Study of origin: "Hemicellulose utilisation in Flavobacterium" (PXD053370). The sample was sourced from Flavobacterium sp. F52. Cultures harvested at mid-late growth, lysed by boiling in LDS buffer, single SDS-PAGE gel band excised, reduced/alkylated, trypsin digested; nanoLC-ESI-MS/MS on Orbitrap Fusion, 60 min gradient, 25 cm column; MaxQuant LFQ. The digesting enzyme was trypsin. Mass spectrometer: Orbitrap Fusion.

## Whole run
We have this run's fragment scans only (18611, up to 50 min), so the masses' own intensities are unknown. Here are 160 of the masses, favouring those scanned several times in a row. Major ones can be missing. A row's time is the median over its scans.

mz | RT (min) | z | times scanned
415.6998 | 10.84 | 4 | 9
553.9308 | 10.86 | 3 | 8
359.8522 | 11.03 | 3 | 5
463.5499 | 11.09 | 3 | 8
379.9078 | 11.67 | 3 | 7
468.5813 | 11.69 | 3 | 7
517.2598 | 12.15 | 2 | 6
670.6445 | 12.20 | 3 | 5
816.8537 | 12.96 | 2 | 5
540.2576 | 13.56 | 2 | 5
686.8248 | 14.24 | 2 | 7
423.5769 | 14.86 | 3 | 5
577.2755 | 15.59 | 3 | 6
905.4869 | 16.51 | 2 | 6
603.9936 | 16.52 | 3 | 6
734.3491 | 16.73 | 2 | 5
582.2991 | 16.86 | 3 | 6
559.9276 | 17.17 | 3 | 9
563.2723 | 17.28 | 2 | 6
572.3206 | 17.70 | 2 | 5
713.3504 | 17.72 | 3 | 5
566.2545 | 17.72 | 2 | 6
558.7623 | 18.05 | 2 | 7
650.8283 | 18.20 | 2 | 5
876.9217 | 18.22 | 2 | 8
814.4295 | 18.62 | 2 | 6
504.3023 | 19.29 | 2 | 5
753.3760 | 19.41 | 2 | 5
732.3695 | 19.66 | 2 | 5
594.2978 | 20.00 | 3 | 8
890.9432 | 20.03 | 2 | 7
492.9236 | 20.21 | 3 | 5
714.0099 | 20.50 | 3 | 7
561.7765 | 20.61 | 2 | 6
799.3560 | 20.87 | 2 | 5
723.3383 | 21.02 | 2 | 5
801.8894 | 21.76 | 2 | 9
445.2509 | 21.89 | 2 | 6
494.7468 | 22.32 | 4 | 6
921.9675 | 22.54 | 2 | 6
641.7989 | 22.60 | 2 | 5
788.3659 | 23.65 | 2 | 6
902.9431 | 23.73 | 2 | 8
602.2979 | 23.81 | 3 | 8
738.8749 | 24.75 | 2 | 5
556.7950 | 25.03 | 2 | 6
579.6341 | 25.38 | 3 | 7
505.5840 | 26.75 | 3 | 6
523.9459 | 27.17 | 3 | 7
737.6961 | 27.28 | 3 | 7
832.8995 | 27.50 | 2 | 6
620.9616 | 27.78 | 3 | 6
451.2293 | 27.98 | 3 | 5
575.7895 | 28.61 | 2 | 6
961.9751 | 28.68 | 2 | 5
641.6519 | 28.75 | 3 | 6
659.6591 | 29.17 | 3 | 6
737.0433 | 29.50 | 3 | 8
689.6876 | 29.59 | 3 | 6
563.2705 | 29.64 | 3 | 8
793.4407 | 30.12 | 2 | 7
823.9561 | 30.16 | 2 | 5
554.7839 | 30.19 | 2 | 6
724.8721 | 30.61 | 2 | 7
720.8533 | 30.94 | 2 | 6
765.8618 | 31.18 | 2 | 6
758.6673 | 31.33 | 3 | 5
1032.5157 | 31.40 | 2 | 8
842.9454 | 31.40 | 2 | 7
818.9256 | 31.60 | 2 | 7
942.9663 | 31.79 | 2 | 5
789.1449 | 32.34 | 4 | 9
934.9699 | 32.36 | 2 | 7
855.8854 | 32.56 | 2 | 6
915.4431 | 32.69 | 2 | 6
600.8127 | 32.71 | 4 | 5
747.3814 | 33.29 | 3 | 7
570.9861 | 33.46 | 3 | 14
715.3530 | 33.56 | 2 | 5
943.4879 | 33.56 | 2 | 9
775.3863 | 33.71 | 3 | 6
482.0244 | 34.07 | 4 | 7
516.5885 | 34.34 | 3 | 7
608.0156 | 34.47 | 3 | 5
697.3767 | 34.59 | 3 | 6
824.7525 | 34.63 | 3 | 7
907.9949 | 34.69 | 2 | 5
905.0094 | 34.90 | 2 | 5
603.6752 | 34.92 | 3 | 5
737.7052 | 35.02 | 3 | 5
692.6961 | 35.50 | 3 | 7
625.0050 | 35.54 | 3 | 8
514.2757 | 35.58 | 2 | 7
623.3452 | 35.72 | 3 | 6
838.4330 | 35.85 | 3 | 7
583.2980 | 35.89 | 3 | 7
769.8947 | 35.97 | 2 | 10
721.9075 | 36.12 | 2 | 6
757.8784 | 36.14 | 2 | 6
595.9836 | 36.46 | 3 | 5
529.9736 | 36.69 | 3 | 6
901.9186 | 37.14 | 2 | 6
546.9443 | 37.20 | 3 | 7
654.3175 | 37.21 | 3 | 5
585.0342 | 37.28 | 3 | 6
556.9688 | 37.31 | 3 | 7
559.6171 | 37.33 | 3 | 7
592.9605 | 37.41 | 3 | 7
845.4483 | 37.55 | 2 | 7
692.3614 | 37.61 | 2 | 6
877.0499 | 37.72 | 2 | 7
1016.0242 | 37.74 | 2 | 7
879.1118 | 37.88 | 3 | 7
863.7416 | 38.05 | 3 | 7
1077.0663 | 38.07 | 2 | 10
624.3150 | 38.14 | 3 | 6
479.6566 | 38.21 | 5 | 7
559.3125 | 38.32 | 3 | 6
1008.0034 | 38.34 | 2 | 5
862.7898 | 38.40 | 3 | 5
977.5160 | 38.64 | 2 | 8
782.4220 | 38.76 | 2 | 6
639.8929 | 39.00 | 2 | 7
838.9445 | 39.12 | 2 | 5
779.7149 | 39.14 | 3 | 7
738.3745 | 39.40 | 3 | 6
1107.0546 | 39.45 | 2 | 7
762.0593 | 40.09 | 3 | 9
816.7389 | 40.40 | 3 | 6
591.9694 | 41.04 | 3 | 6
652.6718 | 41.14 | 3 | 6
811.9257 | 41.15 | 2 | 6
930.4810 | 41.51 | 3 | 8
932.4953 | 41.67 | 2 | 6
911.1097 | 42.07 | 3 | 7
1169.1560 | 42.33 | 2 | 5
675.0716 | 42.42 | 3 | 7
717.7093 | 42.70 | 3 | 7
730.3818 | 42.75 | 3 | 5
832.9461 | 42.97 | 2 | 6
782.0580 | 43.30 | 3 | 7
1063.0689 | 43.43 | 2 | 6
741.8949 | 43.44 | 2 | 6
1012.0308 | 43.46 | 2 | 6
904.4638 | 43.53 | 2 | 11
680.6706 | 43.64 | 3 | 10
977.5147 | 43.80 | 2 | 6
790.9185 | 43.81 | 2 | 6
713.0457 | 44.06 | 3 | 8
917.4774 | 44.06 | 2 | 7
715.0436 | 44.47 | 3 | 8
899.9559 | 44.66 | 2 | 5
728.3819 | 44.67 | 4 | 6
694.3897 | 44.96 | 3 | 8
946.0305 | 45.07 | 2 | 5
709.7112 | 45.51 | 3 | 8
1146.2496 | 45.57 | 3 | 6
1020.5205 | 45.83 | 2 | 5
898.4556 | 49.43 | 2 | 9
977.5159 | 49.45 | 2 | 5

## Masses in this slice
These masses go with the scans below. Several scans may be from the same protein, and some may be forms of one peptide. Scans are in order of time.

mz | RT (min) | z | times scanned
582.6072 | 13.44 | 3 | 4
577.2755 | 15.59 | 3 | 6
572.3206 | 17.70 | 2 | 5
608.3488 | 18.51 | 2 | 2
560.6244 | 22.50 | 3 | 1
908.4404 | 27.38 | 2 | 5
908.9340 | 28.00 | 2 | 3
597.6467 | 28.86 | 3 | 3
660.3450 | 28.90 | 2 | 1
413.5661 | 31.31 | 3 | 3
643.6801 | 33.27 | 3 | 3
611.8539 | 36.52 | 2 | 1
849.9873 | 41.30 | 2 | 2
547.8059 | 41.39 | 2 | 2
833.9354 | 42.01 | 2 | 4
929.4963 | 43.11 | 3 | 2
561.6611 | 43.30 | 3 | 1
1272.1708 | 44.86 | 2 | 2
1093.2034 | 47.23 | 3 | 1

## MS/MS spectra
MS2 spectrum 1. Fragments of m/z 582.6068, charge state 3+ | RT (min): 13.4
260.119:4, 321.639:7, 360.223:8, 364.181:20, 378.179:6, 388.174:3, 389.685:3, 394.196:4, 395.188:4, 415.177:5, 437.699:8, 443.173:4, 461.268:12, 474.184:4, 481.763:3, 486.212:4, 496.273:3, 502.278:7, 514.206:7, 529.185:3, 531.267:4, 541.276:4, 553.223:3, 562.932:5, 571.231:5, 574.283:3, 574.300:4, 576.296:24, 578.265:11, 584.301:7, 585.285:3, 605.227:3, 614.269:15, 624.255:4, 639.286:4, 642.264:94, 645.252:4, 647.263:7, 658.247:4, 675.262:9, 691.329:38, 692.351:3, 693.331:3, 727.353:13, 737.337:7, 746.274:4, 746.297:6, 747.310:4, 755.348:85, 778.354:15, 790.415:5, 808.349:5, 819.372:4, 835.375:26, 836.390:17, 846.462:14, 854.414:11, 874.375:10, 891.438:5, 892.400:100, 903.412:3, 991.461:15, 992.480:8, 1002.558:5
Candidate: TM(ox)GHAGAIVGGSDDTAAAK (prob. 99%)
Fragment ions: 321.639 b7²⁺, 360.223 y4, 378.179 b8²⁺, 389.685 y8²⁺, 415.177 a4, 437.699 y10-H2O²⁺, 443.173 b4, 461.268 y5, 486.212 a5, 514.206 b5, 553.223 b6-H2O, 571.231 b6, 576.296 y6, 578.265 b7-CH4SO, 614.269 a7, 624.255 b7-H2O, 642.264 b7, 691.329 y7, 727.353 a8, 737.337 b8-H2O, 755.348 b8, 778.354 y8, 790.415 b9-CH4SO, 835.375 y9, 854.414 b9, 892.400 y10, 991.461 y11

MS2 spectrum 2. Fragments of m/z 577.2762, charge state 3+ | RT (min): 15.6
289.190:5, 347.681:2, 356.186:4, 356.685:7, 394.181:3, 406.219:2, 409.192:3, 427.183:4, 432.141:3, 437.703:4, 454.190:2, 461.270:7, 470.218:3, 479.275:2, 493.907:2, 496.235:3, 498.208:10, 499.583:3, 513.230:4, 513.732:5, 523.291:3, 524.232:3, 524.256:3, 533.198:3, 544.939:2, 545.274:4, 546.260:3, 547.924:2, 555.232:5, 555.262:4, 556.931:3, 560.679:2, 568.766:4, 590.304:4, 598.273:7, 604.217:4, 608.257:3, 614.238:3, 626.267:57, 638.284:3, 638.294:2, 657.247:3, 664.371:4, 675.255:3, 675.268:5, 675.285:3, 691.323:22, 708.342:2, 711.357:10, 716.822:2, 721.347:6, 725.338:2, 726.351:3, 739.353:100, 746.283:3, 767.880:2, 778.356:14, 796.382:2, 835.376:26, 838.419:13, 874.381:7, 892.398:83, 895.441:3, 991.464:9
Relative to scan 1, the neutral mass is about 15.99 Da lighter. The peaks in common include that scan's y5, y7, y8, y9, y10 and y11. Shifted by that mass: scan 1's b5 to 498.208, b6 to 555.232, b7 to 626.267, b8 to 739.353, b9 to 838.419.
Candidate: TMGHAGAIVGGSDDTAAAK (prob. 99%)
Fragment ions: 289.190 y3, 461.270 y5, 470.218 a5, 496.235 y11²⁺, 498.208 b5, 555.232 b6, 598.273 a7, 608.257 b7-H2O, 626.267 b7, 691.323 y7, 711.357 a8, 721.347 b8-H2O, 739.353 b8, 778.356 y8, 835.376 y9, 838.419 b9, 874.381 y10-H2O, 892.398 y10, 895.441 b10, 991.464 y11

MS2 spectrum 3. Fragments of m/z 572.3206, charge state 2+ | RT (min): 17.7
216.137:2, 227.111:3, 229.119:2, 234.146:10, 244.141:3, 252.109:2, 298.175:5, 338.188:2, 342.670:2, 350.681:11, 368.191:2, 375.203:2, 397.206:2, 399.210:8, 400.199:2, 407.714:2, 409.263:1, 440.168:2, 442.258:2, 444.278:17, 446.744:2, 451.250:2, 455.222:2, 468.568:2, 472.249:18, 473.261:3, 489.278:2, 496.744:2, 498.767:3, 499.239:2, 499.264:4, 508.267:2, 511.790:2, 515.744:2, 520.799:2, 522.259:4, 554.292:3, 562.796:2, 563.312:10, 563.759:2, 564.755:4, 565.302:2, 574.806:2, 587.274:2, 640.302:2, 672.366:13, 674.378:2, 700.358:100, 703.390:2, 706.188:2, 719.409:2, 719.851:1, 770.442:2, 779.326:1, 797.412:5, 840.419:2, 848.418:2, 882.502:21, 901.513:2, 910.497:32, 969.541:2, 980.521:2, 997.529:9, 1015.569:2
Candidate: NEKNTLPLSK (prob. 80%)
Fragment ions: 216.137 y2-H2O, 234.146 y2, 298.175 PLS internal, 350.681 b6²⁺, 399.210 b7²⁺, 442.258 y8-NH3²⁺, 444.278 y4, 446.744 b8-H2O²⁺, 499.264 b9²⁺, 563.312 parent-H2O²⁺, 587.274 b5, 672.366 a6, 700.358 b6, 797.412 b7, 882.502 a8, 910.497 b8, 997.529 b9

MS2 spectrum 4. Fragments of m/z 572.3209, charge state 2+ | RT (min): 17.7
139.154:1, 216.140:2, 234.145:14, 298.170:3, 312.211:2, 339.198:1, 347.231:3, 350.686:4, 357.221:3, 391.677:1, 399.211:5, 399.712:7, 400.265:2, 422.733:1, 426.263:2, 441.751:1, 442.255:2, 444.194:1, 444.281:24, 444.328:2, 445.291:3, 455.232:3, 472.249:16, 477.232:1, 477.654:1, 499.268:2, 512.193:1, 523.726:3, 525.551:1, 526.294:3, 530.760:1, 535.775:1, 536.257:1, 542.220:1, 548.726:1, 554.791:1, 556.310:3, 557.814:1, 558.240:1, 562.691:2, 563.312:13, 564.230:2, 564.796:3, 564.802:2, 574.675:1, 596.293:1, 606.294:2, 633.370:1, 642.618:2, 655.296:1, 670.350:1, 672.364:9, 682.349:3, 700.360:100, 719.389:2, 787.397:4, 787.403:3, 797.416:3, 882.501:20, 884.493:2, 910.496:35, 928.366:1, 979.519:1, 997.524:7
Candidate: NEKNTLPLSK (prob. 75%)
Fragment ions: 234.145 y2, 347.231 y3, 350.686 b6²⁺, 399.211 b7²⁺, 444.281 y4, 499.268 b9²⁺, 563.312 parent-H2O²⁺, 672.364 a6, 682.349 b6-H2O, 700.360 b6, 797.416 b7, 882.501 a8, 910.496 b8, 979.519 b9-H2O, 997.524 b9

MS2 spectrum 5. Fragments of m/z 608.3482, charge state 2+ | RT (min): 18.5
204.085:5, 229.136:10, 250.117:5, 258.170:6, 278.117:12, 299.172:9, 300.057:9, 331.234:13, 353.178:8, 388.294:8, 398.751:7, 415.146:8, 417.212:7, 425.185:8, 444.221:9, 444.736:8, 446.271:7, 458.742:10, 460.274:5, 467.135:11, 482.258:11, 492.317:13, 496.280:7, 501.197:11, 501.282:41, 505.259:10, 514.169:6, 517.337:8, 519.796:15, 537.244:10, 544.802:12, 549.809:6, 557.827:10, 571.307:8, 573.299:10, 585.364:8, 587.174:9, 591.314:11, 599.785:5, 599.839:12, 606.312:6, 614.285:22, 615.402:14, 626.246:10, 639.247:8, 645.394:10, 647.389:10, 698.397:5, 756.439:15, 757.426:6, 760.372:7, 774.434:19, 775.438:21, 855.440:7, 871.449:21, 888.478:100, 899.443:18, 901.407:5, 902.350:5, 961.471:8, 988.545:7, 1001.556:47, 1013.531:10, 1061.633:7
Candidate: TLINEQELKK (prob. 99%)
Fragment ions: 388.294 y3, 444.736 y7²⁺, 501.197 NEQE internal, 501.282 y8²⁺, 517.337 y4, 557.827 y9²⁺, 571.307 b5, 599.839 parent-NH3²⁺, 645.394 y5, 756.439 y6-H2O, 774.434 y6, 871.449 y7-NH3, 888.478 y7, 1001.556 y8

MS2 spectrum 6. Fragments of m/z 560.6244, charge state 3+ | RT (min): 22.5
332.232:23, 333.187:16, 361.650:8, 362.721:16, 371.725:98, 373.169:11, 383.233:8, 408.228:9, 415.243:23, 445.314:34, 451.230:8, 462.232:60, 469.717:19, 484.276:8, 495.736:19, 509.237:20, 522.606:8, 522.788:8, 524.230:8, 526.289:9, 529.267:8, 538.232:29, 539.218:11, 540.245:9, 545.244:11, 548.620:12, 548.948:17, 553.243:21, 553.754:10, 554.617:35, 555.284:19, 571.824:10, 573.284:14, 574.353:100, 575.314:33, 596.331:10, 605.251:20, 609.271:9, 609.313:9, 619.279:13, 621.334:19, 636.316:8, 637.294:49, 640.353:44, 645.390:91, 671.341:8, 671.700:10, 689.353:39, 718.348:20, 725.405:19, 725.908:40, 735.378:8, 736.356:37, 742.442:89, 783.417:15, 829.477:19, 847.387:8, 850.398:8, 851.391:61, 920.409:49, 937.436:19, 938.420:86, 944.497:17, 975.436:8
Candidate: DN(deam)GIHVVDSPAEIGKK (prob. 95%)
Fragment ions: 332.232 y3, 362.721 y7-H2O²⁺, 371.725 y7²⁺, 415.243 y8²⁺, 445.314 y4, 451.230 HVVD internal, 469.717 b9²⁺, 509.237 b10-H2O²⁺, 538.232 b5, 545.244 b11-NH3²⁺, 553.754 b11²⁺, 554.617 parent-H2O³⁺, 571.824 y11²⁺, 574.353 y5, 609.271 b12-H2O²⁺, 619.279 b6-H2O, 637.294 b6, 640.353 y12²⁺, 645.390 y6, 718.348 b7-H2O, 725.405 y14²⁺, 736.356 b7, 742.442 y7, 829.477 y8, 851.391 b8, 920.409 b9-H2O, 938.420 b9, 944.497 y9

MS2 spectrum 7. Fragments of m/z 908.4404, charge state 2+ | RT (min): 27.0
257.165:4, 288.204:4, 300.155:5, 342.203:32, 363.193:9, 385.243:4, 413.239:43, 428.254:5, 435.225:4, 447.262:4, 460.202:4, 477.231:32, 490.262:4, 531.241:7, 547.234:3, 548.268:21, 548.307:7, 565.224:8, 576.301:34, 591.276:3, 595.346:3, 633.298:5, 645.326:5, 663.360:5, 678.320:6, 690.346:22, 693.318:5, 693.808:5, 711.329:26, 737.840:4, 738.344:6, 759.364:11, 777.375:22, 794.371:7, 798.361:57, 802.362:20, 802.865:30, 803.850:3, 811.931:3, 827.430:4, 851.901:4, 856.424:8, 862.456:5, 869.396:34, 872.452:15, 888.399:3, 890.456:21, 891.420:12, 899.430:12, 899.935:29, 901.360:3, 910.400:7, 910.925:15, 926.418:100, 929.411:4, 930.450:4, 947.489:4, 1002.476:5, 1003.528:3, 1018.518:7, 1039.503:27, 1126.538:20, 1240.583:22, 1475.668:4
Candidate: IVEAYNSIGASYANTDK (prob. 99%)
Fragment ions: 300.155 VEA internal, 342.203 b3, 363.193 y3, 385.243 a4, 413.239 b4, 460.202 y4-NH3, 477.231 y4, 531.241 y5-NH3, 548.268 y5, 548.307 a5, 576.301 b5, 690.346 b6, 693.318 y6-H2O, 693.808 y13-NH3²⁺, 711.329 y6, 737.840 y14²⁺, 738.344 y14²⁺ isotope, 759.364 b7-H2O, 777.375 b7, 798.361 y7, 802.362 y15²⁺, 802.865 y15²⁺ isotope, 851.901 y16²⁺, 869.396 y8, 872.452 b8-H2O, 890.456 b8, 899.430 parent-H2O²⁺, 899.935 parent-NH3²⁺, 926.418 y9, 930.450 b9-NH3, 947.489 b9, 1018.518 b10, 1039.503 y10, 1126.538 y11, 1240.583 y12

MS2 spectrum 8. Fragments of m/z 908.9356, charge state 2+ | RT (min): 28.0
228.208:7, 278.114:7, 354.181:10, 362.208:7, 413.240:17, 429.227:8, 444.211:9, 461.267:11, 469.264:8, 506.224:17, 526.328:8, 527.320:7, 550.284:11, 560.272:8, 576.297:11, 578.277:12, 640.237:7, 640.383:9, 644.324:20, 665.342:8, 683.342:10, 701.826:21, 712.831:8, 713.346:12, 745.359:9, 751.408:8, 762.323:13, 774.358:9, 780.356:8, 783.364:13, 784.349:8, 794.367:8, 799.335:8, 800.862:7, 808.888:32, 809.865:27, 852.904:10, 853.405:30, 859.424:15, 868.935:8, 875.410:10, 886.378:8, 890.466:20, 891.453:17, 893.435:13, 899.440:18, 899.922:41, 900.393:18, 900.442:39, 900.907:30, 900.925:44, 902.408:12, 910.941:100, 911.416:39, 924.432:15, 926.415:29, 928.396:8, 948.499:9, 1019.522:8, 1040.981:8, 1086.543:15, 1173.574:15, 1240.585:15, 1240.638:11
Candidate: no confident match

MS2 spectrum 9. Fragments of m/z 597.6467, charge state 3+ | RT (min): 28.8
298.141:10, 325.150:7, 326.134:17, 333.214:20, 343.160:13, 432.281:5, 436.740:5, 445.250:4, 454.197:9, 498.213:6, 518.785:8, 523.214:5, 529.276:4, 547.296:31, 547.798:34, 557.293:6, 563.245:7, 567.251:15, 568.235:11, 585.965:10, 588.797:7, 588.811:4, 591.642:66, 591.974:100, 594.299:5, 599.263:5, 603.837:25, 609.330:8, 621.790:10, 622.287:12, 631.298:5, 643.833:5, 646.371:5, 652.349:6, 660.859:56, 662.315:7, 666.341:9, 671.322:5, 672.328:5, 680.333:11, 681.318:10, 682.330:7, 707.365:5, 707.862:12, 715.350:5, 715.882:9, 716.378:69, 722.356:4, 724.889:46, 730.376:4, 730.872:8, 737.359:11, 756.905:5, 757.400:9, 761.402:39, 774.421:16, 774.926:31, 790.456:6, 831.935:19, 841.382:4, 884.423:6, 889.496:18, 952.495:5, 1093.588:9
Candidate: none found

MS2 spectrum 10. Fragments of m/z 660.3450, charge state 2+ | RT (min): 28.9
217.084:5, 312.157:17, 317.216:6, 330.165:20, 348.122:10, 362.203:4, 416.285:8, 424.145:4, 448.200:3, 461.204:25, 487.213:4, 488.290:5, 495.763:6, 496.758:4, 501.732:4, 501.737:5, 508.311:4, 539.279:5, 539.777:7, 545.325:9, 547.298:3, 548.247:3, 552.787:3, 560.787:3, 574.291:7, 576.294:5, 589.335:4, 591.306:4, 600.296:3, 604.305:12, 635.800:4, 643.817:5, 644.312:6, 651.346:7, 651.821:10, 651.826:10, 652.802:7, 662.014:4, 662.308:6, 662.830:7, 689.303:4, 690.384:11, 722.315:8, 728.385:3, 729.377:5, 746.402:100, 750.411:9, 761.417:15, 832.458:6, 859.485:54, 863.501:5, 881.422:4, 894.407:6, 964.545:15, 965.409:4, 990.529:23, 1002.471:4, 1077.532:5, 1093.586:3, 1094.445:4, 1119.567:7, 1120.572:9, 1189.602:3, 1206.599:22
Candidate: ISEMISNEVGIK (prob. 99%)
Fragment ions: 312.157 b3-H2O, 317.216 y3, 330.165 b3, 348.122 SEM internal, 416.285 y4, 461.204 b4, 495.763 y9²⁺, 545.325 y5, 574.291 b5, 651.346 parent-H2O²⁺, 651.826 parent-NH3²⁺, 728.385 y7-H2O, 729.377 y7-NH3, 746.402 y7, 859.485 y8, 990.529 y9, 1119.567 y10, 1120.572 y10 isotope, 1206.599 y11

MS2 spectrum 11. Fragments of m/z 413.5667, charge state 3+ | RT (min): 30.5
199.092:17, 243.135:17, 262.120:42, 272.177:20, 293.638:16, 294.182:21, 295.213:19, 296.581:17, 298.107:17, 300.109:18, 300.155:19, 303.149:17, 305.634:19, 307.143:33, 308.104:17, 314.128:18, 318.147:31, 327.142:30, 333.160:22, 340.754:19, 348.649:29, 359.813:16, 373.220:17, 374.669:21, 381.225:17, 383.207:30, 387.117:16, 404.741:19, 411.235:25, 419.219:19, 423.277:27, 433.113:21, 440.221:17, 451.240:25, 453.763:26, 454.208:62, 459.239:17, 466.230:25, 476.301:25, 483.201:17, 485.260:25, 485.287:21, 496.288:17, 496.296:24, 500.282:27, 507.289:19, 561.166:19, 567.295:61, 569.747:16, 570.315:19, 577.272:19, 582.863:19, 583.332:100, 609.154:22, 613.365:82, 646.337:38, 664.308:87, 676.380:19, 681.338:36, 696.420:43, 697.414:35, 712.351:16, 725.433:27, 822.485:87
Candidate: VGIM(ox)PGFVFKK (prob. 60%); else LEADLISIAHR selected as M+1 (prob. 10%)
More than one peptide fits the precursor and some of the fragments.
Fragment ions under the best match: 485.260 y8²⁺, 507.289 b6-CH4SO, 570.315 y10²⁺, 725.433 y6, 822.485 y7

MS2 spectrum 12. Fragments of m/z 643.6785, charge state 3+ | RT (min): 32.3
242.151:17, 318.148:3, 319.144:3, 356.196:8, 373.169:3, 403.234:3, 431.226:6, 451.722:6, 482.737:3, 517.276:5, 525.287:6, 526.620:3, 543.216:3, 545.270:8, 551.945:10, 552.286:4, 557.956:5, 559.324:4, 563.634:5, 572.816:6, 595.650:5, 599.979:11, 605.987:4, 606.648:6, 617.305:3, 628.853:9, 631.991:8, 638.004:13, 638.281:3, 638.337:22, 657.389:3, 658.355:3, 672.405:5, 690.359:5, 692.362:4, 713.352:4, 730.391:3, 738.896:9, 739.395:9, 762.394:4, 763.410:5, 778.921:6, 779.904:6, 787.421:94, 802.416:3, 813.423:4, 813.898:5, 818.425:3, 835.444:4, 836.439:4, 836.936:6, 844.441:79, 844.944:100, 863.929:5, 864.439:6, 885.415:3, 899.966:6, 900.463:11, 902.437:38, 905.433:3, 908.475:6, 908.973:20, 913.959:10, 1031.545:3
Candidate: LQNP(ox)GFLLKPDMNANIK (prob. 90%)
Fragment ions: 242.151 b2, 356.196 b3, 431.226 P(ox)GFL internal, 451.722 y8²⁺, 525.287 y14³⁺, 559.324 y5, 605.987 y16³⁺, 628.853 y11²⁺, 638.004 parent-NH3³⁺, 638.337 parent-NH3³⁺ isotope, 672.405 P(ox)GFLLK internal, 690.359 y6, 787.421 y14²⁺, 835.444 y15-H2O²⁺, 844.441 y15²⁺, 844.944 y15²⁺ isotope, 885.415 y8-NH3, 899.966 y16-NH3²⁺, 900.463 y16-NH3²⁺ isotope, 902.437 y8, 908.475 y16²⁺

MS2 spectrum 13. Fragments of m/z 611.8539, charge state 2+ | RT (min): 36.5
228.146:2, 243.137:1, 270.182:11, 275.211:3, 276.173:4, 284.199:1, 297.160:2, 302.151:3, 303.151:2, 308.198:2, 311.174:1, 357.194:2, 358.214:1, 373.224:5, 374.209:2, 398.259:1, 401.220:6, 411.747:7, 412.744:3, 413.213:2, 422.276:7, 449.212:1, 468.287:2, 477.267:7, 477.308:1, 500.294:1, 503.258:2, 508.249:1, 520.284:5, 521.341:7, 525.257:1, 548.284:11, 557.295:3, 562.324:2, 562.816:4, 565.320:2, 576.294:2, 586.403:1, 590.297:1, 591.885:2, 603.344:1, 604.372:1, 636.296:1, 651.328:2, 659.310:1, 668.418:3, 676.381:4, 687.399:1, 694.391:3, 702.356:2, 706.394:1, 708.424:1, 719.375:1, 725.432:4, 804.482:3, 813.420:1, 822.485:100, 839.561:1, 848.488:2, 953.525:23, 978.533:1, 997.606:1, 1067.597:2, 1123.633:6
Candidate: VGIMPGFVFKK (prob. 99%)
Fragment ions: 270.182 b3, 275.211 y2, 276.173 FK internal, 302.151 GIM internal, 373.224 a4, 401.220 b4, 411.747 y7²⁺, 422.276 y3, 477.267 y8²⁺, 521.341 y4, 548.284 PGFVF internal, 562.324 y10²⁺, 603.344 parent-NH3²⁺, 668.418 y5, 676.381 PGFVFK internal, 702.356 b7, 725.432 y6, 822.485 y7, 953.525 y8, 1123.633 y10

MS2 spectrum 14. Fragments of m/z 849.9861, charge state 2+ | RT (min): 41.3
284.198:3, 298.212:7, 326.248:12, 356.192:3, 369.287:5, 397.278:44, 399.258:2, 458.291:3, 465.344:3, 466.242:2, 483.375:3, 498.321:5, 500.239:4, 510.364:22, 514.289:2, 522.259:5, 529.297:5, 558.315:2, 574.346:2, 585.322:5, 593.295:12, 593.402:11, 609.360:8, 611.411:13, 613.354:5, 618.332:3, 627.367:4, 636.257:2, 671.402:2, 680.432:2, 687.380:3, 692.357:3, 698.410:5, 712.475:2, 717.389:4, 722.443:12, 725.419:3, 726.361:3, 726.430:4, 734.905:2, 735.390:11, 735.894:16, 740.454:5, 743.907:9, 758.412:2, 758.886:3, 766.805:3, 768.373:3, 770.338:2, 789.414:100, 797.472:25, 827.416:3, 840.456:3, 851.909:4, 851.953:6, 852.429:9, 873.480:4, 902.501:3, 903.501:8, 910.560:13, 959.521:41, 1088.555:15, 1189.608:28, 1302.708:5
Candidate: VIIAITEGIPVADM(ox)IK (prob. 99%)
Fragment ions: 298.212 IIA internal, 326.248 b3, 369.287 a4, 397.278 b4, 399.258 IAIT internal, 510.364 b5, 522.259 y4, 529.297 y5-CH4SO, 593.295 y5, 593.402 b6-H2O, 611.411 b6, 692.357 y6, 722.443 b7-H2O, 725.419 y7-CH4SO, 734.905 y14-H2O²⁺, 735.390 y14-NH3²⁺, 735.894 y14-NH3²⁺ isotope, 740.454 b7, 743.907 y14²⁺, 789.414 y7, 797.472 b8, 902.501 y8, 910.560 b9, 959.521 y9, 1088.555 y10, 1189.608 y11, 1302.708 y12

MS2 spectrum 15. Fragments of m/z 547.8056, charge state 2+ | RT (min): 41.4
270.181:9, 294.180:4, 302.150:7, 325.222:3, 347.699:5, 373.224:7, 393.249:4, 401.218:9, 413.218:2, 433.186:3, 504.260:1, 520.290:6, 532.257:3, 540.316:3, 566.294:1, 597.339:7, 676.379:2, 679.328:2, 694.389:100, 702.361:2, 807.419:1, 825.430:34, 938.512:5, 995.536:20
Relative to scan 13, this peptide measures about 128.10 Da lighter. Recurring here: scan 13's b3, b4 and b7. Shifted by that mass: that scan's y3 to 294.180 (y2 here), y4 to 393.249 (y3 here), y5 to 540.316 (y4 here), y6 to 597.339 (y5 here), y7 to 694.389 (y6 here).
Candidate: VGIMPGFVFK (prob. 99%)
Fragment ions: 270.181 b3, 294.180 y2, 302.150 GIM internal, 347.699 y6²⁺, 373.224 a4, 393.249 y3, 401.218 b4, 413.218 y7²⁺, 433.186 MPGF internal, 540.316 y4, 597.339 y5, 694.389 y6, 702.361 b7, 825.430 y7, 938.512 y8, 995.536 y9

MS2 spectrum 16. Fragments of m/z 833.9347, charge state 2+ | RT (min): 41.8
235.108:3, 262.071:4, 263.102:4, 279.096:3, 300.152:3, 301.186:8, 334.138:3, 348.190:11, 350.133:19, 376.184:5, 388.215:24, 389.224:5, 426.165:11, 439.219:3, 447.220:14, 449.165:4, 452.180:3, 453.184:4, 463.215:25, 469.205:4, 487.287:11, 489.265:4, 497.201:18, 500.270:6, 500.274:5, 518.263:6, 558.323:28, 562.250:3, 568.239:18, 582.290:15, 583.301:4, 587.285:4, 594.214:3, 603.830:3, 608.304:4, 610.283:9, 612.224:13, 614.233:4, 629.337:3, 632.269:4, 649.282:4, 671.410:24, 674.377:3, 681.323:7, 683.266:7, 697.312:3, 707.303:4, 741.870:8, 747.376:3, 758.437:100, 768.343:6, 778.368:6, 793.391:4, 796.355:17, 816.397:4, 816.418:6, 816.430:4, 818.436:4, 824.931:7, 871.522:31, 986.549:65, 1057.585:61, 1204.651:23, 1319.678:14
Candidate: IAYDFADISIAVSGPK (prob. 99%)
Fragment ions: 235.108 AY internal, 263.102 DF internal, 279.096 YD internal, 300.152 ADI internal, 301.186 y3, 334.138 DFA internal, 348.190 b3, 350.133 AYD internal, 388.215 y4, 426.165 YDF internal, 447.220 FADI internal, 449.165 DFAD internal, 463.215 b4, 487.287 y5, 497.201 AYDF internal, 558.323 y6, 582.290 a5, 610.283 b5, 671.410 y7, 681.323 b6, 741.870 y14²⁺, 758.437 y8, 796.355 b7, 824.931 parent-H2O²⁺, 871.522 y9, 986.549 y10, 1057.585 y11, 1204.651 y12, 1319.678 y13

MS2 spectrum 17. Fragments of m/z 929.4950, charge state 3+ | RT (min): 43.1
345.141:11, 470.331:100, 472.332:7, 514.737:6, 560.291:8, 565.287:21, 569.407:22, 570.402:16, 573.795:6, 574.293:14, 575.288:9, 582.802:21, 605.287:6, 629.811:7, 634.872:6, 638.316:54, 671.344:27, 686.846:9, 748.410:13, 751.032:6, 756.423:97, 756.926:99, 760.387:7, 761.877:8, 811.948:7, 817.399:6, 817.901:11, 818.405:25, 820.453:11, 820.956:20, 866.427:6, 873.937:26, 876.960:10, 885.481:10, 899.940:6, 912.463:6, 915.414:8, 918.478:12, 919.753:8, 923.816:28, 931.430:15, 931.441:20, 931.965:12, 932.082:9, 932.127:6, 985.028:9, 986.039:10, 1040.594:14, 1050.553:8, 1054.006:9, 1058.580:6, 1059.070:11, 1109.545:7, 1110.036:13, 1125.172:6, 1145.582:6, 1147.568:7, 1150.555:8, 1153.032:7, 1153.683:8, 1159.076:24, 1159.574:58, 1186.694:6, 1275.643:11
Candidate: SRNEAIFLSEQPFNLNDEIVPLIK (prob. 90%)
Fragment ions: 345.141 SEQ internal, 470.331 y4, 565.287 b10-H2O²⁺, 569.407 y5, 574.293 b10²⁺, 629.811 b11-NH3²⁺, 638.316 b11²⁺, 671.344 b6, 686.846 b12²⁺, 756.423 y13²⁺, 756.926 y13²⁺ isotope, 760.387 b13²⁺, 811.948 y14-NH3²⁺, 817.399 b14²⁺, 817.901 b14²⁺ isotope, 818.405 b7, 820.453 y14²⁺, 820.956 y14²⁺ isotope, 873.937 b15²⁺, 923.816 parent-NH3³⁺, 985.028 y17²⁺, 1040.594 y9, 1058.580 y18²⁺, 1109.545 b19²⁺, 1147.568 b10, 1150.555 b20-NH3²⁺, 1153.683 y10, 1159.076 b20²⁺, 1159.574 b20²⁺ isotope, 1275.643 b11

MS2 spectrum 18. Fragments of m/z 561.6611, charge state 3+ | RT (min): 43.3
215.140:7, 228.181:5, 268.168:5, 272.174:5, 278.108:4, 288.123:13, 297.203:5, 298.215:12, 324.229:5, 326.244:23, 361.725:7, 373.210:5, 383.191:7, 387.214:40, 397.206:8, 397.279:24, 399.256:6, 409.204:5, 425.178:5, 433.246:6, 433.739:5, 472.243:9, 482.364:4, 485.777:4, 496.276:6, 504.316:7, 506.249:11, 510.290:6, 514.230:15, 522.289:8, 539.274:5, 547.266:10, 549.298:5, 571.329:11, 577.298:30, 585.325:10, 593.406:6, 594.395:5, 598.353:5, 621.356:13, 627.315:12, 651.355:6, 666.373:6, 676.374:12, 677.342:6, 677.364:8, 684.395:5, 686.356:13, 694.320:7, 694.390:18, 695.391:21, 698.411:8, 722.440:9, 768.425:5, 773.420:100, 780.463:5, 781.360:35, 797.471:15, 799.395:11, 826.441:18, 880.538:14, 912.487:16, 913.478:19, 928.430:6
Against scan 14, the neutral mass is about 16.00 Da lighter. The peaks in common include scan 14's b3, b4 and b8. Shifted by that mass: that scan's y5 to 577.298, y6 to 676.374, y7 to 773.420.
Candidate: VIIAITEGIPVADMIK (prob. 90%)
Fragment ions: 326.244 b3, 383.191 PVAD internal, 387.214 y7²⁺, 397.206 EGIP internal, 397.279 b4, 399.256 IAIT internal, 514.230 PVADM internal, 577.298 y5, 593.406 b6-H2O, 627.315 PVADMI internal, 676.374 y6, 722.440 b7-H2O, 773.420 y7, 797.471 b8

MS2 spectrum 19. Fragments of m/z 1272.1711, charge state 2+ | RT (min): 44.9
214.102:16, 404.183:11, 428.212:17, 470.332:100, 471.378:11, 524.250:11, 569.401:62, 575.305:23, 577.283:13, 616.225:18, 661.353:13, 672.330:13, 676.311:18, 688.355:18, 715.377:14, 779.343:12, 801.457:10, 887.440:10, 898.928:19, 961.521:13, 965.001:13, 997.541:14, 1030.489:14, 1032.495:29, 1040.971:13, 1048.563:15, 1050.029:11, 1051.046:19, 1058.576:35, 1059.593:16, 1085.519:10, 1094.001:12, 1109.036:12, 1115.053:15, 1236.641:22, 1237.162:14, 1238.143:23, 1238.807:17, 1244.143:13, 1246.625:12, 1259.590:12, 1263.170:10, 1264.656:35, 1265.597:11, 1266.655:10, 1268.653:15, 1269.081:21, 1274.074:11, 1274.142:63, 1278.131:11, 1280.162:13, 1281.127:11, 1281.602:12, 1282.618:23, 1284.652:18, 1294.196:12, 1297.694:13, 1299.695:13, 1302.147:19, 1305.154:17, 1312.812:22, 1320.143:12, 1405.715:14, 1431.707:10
Relative to scan 17, the neutral mass is about 243.14 Da lighter. Shared peaks include scan 17's y4, y5 and y18²⁺. Shifted by that mass: scan 17's b6 to 428.212 (b4 here), b11 to 1032.495 (b9 here).
Candidate: NEAIFLSEQPFNLNDEIVPLIK (prob. 60%)
Fragment ions: 428.212 b4, 470.332 y4, 569.401 y5, 1032.495 b9, 1058.576 y18²⁺, 1259.590 b11-NH3, 1263.170 parent-H2O²⁺

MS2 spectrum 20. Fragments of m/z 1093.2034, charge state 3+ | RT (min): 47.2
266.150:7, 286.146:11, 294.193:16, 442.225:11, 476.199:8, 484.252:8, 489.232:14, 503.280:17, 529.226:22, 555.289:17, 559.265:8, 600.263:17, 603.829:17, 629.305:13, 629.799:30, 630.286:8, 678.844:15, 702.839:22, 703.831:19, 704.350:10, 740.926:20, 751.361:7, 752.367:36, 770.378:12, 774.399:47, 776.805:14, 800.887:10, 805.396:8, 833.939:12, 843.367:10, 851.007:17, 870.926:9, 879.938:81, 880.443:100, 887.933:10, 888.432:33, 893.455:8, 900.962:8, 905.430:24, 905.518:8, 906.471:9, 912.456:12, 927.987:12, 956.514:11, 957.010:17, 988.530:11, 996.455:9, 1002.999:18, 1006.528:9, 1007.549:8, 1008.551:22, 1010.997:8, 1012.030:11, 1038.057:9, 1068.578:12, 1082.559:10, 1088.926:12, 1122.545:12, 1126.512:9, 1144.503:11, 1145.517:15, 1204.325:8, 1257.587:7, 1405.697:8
Candidate: DAVDQAGADTSIIFVPPAFAADAIM(ox)EAADAGIK (prob. 60%)
Fragment ions: 503.280 y5, 529.226 b5, 600.263 b6, 774.399 y8, 887.933 y18²⁺, 1010.997 y20²⁺, 1126.512 b12-H2O, 1144.503 b12, 1257.587 b13

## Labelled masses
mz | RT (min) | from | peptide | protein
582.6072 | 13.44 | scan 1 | TM(ox)GHAGAIVGGSDDTAAAK | sucD
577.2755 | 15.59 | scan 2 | TMGHAGAIVGGSDDTAAAK | sucD
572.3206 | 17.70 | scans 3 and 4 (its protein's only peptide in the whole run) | NEKNTLPLSK (uncertain) | Beta-glucosidase (A0ABY0M756), if the peptide is right (rests on one peptide)
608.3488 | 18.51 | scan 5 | TLINEQELKK | rlmB
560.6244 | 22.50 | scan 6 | DN(deam)GIHVVDSPAEIGKK | sucD
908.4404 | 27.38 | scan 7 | IVEAYNSIGASYANTDK | -
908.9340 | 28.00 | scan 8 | no label | -
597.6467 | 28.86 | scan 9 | no label | -
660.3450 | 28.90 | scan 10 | ISEMISNEVGIK | -
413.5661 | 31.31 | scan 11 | VGIM(ox)PGFVFKK (uncertain) | sucD, if the peptide is right
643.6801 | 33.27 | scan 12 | LQNP(ox)GFLLKPDMNANIK | -
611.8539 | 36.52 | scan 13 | VGIMPGFVFKK | sucD
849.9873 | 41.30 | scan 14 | VIIAITEGIPVADM(ox)IK | sucD
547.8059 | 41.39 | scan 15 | VGIMPGFVFK | sucD
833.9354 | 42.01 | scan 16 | IAYDFADISIAVSGPK | -
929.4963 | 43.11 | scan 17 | SRNEAIFLSEQPFNLNDEIVPLIK | 37-kD nucleoid-associated bacterial protein (A0A444W489)
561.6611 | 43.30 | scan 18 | VIIAITEGIPVADMIK | sucD
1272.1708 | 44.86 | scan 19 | NEAIFLSEQPFNLNDEIVPLIK (uncertain) | 37-kD nucleoid-associated bacterial protein (A0A444W489), if the peptide is right
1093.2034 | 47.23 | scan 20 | DAVDQAGADTSIIFVPPAFAADAIM(ox)EAADAGIK (uncertain) | sucD, if the peptide is right

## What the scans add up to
- Scans 1, 2, 6, 13, 14, 15 and 18: 5 peptides of Succinate--CoA ligase [ADP-forming] subunit alpha (sucD, A0A444VYA6, Flavobacterium anhuiense). These scans cover residues 92-107, 135-145, 245-263 and 269-284 of its 290 residues. Scans 11 and 20 may belong here too.